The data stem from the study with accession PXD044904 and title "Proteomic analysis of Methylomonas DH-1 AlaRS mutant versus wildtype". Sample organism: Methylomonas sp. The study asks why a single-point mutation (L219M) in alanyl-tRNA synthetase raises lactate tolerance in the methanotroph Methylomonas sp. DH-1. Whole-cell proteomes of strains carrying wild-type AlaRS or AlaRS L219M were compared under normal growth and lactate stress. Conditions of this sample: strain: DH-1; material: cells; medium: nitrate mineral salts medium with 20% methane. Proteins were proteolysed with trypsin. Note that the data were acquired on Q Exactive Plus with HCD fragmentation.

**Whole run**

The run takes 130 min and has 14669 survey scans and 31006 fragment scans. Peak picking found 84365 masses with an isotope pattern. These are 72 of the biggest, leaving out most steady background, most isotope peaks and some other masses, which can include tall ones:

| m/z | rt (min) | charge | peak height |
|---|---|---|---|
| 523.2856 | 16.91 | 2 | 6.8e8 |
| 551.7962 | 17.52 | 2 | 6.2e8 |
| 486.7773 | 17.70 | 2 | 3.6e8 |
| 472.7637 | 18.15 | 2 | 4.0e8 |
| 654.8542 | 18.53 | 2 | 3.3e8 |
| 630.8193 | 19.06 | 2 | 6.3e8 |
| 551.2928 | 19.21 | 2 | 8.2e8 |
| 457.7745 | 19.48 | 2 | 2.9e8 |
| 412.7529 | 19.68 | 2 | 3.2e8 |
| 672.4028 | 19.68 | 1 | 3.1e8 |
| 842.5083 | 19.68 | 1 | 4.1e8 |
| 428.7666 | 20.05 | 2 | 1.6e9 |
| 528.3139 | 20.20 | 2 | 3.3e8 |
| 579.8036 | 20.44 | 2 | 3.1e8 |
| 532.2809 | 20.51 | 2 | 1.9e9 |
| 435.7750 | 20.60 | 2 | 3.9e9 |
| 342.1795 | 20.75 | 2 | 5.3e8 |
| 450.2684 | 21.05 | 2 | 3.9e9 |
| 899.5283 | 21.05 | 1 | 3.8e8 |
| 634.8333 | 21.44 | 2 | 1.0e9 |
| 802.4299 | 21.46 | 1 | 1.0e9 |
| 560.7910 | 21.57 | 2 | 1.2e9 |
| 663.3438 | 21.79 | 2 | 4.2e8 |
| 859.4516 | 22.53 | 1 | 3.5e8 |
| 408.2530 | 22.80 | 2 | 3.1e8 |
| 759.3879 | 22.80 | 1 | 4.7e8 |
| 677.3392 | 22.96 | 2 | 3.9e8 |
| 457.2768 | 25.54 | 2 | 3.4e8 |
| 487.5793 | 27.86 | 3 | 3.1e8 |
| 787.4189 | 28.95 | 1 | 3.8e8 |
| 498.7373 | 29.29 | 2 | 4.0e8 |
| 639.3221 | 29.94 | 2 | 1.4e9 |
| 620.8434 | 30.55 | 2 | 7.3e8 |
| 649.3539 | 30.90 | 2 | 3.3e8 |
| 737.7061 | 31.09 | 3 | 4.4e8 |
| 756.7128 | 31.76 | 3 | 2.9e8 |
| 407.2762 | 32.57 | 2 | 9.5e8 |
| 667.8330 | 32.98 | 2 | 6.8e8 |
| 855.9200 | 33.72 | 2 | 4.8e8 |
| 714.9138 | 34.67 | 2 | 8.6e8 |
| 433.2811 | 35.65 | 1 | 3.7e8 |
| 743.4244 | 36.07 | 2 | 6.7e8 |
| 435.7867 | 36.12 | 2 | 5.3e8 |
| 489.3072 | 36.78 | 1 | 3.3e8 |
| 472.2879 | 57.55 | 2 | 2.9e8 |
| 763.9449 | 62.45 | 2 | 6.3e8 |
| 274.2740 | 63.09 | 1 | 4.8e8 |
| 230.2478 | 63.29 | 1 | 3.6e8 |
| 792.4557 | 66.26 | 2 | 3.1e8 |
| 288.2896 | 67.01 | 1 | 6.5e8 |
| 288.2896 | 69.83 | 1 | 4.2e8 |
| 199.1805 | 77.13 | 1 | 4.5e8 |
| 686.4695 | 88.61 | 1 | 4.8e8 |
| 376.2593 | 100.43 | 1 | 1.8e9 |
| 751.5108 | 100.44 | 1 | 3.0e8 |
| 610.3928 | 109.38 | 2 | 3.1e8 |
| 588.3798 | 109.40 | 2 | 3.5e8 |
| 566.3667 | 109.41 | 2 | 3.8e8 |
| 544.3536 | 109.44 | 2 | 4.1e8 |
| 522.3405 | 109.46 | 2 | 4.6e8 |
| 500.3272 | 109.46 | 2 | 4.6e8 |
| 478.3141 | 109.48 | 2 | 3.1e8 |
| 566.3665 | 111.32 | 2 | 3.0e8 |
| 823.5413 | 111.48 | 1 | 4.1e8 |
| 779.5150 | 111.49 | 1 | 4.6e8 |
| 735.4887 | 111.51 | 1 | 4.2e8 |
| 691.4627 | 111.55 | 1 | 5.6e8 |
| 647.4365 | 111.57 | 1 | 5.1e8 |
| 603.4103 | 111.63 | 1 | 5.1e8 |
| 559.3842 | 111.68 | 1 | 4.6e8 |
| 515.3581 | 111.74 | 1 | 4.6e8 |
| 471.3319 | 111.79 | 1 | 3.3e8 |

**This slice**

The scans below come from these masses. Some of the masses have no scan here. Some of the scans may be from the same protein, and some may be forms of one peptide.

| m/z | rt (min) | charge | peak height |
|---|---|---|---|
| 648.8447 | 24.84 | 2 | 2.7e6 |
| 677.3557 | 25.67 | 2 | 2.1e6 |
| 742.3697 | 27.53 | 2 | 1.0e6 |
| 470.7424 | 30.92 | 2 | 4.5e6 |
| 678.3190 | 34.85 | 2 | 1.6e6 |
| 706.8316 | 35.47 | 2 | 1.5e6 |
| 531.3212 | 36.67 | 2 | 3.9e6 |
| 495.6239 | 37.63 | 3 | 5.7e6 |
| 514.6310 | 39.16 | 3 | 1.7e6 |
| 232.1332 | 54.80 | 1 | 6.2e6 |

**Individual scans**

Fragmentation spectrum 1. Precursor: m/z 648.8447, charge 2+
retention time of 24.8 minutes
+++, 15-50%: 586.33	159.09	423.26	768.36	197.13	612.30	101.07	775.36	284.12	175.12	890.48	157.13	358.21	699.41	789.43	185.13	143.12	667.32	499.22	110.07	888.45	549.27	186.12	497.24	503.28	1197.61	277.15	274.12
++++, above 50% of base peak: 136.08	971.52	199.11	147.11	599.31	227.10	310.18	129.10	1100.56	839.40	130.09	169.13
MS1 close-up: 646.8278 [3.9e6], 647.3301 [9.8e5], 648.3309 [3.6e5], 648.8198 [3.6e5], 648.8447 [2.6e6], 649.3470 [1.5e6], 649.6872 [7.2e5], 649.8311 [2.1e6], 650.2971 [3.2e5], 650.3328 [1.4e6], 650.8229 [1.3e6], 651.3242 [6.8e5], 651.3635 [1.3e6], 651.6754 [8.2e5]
Match: VPEGSQLYLYK
Confidence in the match: near certain
Labelled peaks: Q immonium = 101.07; y1-H2O = 129.10; y1-NH3 = 130.09; Y immonium = 136.08; y1 = 147.11; a2 = 169.13; b2 = 197.13; PE-CO internal = 199.11; PE internal = 227.10; LY internal = 277.15; PEG internal = 284.12; y2 = 310.18; y3 = 423.26; PEGSQ internal = 499.22; y4 = 586.33; y10(2+) = 599.31; PEGSQL internal = 612.30; y5 = 699.41; y8 = 971.52; y9 = 1100.56; y10 = 1197.61

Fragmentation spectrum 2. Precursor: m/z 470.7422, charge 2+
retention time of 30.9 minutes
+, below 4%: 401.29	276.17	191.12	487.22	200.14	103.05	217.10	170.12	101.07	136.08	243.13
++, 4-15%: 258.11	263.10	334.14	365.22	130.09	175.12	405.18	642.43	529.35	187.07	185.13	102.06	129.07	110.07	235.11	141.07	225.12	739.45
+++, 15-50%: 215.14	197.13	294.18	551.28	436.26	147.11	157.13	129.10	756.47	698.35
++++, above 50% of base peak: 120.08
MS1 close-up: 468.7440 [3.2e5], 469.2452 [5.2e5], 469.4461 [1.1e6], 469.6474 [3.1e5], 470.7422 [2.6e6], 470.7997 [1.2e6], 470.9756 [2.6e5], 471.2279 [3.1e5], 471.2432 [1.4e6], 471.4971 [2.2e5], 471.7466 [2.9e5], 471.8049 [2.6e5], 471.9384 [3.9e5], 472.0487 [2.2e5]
Match: ELFDAAFK
Confidence in the match: near certain
Labelled peaks: a1 = 102.06; F immonium = 120.08; y1-H2O = 129.10; y1-NH3 = 130.09; y1 = 147.11; DA internal = 187.07; a2 = 215.14; b2-H2O = 225.12; FD-CO internal = 235.11; b2 = 243.13; DAA internal = 258.11; FD internal = 263.10; y2-H2O = 276.17; y2 = 294.18; FDA internal = 334.14; y3 = 365.22; FDAA internal = 405.18; y4 = 436.26; b4-H2O = 487.22; y5 = 551.28; y6 = 698.35

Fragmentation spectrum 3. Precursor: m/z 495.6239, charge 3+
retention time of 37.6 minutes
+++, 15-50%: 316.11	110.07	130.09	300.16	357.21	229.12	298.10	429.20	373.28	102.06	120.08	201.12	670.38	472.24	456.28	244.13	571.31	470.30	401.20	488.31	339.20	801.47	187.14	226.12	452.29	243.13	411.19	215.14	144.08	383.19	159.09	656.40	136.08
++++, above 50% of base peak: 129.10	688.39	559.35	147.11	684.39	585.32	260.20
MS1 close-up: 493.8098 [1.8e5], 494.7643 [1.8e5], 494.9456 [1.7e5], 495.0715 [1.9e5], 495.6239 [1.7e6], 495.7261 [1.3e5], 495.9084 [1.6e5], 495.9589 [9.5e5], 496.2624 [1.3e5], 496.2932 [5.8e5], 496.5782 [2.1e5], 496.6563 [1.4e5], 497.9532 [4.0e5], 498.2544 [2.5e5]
Match: LDKLDVLEADLLK
Confidence in the match: near certain
Labelled peaks: E immonium = 102.06; y1-H2O = 129.10; y1-NH3 = 130.09; y1 = 147.11; y3(2+) = 187.14; a2 = 201.12; LE-CO internal = 215.14; b2 = 229.12; LE internal = 243.13; DK internal = 244.13; y2 = 260.20; EAD-H2O internal = 298.10; ADL internal = 300.16; EAD internal = 316.11; b3-H2O = 339.20; b3 = 357.21; y3 = 373.28; LEAD internal = 429.20; b4-H2O = 452.29; KLDV internal = 456.28; b4 = 470.30; DKLD internal = 472.24; y4 = 488.31; y5 = 559.35; b5 = 585.32; a6 = 656.40; y6-H2O = 670.38; b6 = 684.39; y6 = 688.39; y7 = 801.47

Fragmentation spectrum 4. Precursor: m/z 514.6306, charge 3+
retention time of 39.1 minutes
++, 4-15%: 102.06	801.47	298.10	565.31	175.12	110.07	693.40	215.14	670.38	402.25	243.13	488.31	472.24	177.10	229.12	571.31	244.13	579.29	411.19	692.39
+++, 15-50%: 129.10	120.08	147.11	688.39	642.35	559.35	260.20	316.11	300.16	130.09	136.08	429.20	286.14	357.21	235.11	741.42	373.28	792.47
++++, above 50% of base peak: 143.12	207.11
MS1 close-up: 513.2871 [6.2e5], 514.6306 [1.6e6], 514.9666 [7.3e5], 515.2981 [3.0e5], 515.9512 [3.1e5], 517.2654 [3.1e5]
Match: [Carbamidomethyl]-LDKLDVLEADLLK
Confidence in the match: toss-up
Runners-up: LDKLD[Carbamidomethyl]VLEADLLK [long shot]
Labelled peaks, taking the likeliest candidate: E immonium = 102.06; y1-H2O = 129.10; y1-NH3 = 130.09; a1 = 143.12; y1 = 147.11; LE-CO internal = 215.14; LD internal = 229.12; LE internal = 243.13; DK internal = 244.13; y2 = 260.20; b2 = 286.14; EAD-H2O internal = 298.10; ADL internal = 300.16; EAD internal = 316.11; DKL internal = 357.21; y3 = 373.28; LEAD internal = 429.20; DKLD internal = 472.24; y4 = 488.31; y5 = 559.35; b5 = 642.35; y6-H2O = 670.38; y6 = 688.39; b6 = 741.42; y7 = 801.47

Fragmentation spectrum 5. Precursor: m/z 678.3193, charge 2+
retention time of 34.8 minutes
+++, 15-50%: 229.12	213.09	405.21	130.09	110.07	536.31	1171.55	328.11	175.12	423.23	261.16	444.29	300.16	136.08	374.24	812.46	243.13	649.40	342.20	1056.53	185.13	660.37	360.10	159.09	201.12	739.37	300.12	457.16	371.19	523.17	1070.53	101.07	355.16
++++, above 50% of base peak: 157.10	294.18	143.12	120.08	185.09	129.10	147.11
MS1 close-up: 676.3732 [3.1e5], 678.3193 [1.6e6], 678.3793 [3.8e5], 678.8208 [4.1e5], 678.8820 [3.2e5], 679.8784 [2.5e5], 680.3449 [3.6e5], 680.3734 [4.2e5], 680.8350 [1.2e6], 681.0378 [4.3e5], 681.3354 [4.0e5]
Match: SPDDEYLLEFK
Confidence in the match: near certain
Labelled peaks: F immonium = 120.08; y1-H2O = 129.10; y1-NH3 = 130.09; Y immonium = 136.08; y1 = 147.11; a2 = 157.10; b2 = 185.09; PD internal = 213.09; LE internal = 243.13; y2 = 294.18; b3 = 300.12; PDD internal = 328.11; DDE internal = 360.10; y3-H2O = 405.21; y3 = 423.23; PDDE internal = 457.16; DDEY internal = 523.17; y4 = 536.31; y5 = 649.40; y6 = 812.46; y8 = 1056.53; y9 = 1171.55

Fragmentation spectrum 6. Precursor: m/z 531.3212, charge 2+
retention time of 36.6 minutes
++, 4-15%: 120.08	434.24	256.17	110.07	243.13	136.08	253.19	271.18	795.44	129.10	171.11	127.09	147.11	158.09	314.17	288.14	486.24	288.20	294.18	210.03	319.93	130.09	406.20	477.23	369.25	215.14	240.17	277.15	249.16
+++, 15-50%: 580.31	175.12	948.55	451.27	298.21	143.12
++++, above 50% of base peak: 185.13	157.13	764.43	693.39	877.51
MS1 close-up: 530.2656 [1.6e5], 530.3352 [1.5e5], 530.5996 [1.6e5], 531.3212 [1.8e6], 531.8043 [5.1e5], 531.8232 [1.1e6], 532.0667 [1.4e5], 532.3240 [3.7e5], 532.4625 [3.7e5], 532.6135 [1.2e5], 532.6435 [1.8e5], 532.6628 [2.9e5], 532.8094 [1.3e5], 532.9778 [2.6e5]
Match: LALALEYLR
Confidence in the match: near certain
Labelled peaks: Y immonium = 136.08; a2 = 157.13; y1-NH3 = 158.09; y1 = 175.12; b2 = 185.13; LE-CO internal = 215.14; LE internal = 243.13; YL-CO internal = 249.16; ALA internal = 256.17; y2-NH3 = 271.18; YL internal = 277.15; y2 = 288.20; b3 = 298.21; ALE internal = 314.17; b4 = 369.25; LEY internal = 406.20; y3-NH3 = 434.24; y3 = 451.27; ALEY internal = 477.23; y4 = 580.31; y5 = 693.39; y6 = 764.43; y7 = 877.51; y8 = 948.55

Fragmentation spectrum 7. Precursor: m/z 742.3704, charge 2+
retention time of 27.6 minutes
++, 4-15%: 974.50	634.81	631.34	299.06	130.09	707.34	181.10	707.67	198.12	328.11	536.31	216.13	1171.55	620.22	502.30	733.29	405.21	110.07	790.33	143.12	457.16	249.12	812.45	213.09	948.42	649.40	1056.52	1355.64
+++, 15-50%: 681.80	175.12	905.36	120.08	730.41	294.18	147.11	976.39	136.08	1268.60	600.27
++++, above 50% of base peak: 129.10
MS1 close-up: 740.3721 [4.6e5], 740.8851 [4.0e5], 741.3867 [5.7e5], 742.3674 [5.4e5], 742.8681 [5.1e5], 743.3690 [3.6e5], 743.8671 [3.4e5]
Against scan 5, the neutral mass is about 128.10 Da heavier. The peaks in common include that scan's y1, y2, y4, y5, y6, y8 and y9.
Match: KSPDDEYLLEFK
Confidence in the match: near certain
Labelled peaks: F immonium = 120.08; y1-H2O = 129.10; y1-NH3 = 130.09; Y immonium = 136.08; y1 = 147.11; b2-H2O = 198.12; b2 = 216.13; y2 = 294.18; PDD internal = 328.11; y3-H2O = 405.21; PDDE internal = 457.16; y4 = 536.31; PDDEY internal = 620.22; y10(2+) = 634.81; y5 = 649.40; y6 = 812.45; b8 = 948.42; y8 = 1056.52; y9 = 1171.55; y10 = 1268.60; y11 = 1355.64

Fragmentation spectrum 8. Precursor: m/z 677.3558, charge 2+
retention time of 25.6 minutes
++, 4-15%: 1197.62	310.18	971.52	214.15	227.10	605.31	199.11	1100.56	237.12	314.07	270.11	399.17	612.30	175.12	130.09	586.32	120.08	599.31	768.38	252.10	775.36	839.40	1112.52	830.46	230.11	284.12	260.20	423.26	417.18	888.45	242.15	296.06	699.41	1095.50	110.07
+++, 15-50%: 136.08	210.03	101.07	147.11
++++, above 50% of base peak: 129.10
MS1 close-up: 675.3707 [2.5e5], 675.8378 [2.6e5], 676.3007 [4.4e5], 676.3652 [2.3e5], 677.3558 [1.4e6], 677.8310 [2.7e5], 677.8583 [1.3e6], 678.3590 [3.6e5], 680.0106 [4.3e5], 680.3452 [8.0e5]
Against scan 1, this peptide measures about 57.02 Da heavier. Shared peaks include that scan's y2, y3, y4, y5, y8, y9, y10 and y10(2+).
Match: [Carbamidomethyl]-VPEGSQLYLYK
Confidence in the match: very likely
Labelled peaks: Q immonium = 101.07; a1 = 129.10; y1-NH3 = 130.09; Y immonium = 136.08; y1 = 147.11; PE-CO internal = 199.11; QL-CO internal = 214.15; PE internal = 227.10; QL internal = 242.15; PEG internal = 284.12; y2 = 310.18; y3 = 423.26; y4 = 586.32; y10(2+) = 599.31; PEGSQL internal = 612.30; y5 = 699.41; y8 = 971.52; y9 = 1100.56; y10 = 1197.62

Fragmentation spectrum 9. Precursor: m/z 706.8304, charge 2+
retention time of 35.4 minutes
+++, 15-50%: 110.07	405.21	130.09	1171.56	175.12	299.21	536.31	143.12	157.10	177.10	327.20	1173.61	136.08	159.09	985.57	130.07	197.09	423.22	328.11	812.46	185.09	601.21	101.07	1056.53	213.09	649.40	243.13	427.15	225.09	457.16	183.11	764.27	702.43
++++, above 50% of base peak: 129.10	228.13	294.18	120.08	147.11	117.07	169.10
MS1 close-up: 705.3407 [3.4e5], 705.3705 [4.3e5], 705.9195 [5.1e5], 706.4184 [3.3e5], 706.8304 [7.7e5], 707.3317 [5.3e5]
Against scan 5, this peptide measures about 57.02 Da heavier. Recurring here: scan 5's y1, y2, y3, y4, y5, y6, y8 and y9.
Match: [Carbamidomethyl]-SPDDEYLLEFK
Confidence in the match: likely
Labelled peaks: a1 = 117.07; F immonium = 120.08; y1-H2O = 129.10; y1-NH3 = 130.09; Y immonium = 136.08; y1 = 147.11; PD-CO internal = 185.09; PD internal = 213.09; LE internal = 243.13; y2 = 294.18; PDD internal = 328.11; y3-H2O = 405.21; y3 = 423.22; PDDE internal = 457.16; y4 = 536.31; b5 = 601.21; y5 = 649.40; b6 = 764.27; y6 = 812.46; y8 = 1056.53; y9 = 1171.56

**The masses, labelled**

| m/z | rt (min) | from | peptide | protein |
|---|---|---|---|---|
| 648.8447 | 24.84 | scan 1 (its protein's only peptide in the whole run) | VPEGSQLYLYK | Uncharacterized protein (A0A291IG43) (rests on one peptide) |
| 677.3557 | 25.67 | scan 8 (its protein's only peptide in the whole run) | [Carbamidomethyl]-VPEGSQLYLYK | Uncharacterized protein (A0A291IG43) (rests on one peptide) |
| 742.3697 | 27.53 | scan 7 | KSPDDEYLLEFK | Tetratricopeptide repeat protein (A0AA91DEU4) |
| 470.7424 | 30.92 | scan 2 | ELFDAAFK | Tetratricopeptide repeat protein (A0AA91DEU4) |
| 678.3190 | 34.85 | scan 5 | SPDDEYLLEFK | Tetratricopeptide repeat protein (A0AA91DEU4) |
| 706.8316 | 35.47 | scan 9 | [Carbamidomethyl]-SPDDEYLLEFK (uncertain) | Tetratricopeptide repeat protein (A0AA91DEU4), if the peptide is right |
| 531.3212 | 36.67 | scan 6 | LALALEYLR | Tetratricopeptide repeat protein (A0AA91DEU4) |
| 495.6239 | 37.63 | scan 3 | LDKLDVLEADLLK | Tetratricopeptide repeat protein (A0AA91DEU4) |
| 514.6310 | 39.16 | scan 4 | [Carbamidomethyl]-LDKLDVLEADLLK (only a guess) | Tetratricopeptide repeat protein (A0AA91DEU4), if the peptide is right |
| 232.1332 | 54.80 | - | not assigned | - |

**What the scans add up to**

- Scans 2, 3, 5, 6 and 7: 5 peptides of Tetratricopeptide repeat protein (A1356_06290, A0AA91DEU4, Methylomonas koyamae). These scans cover residues 437-449, 509-517 and 547-566 of its 574 residues. Scans 4 and 9 may belong here too.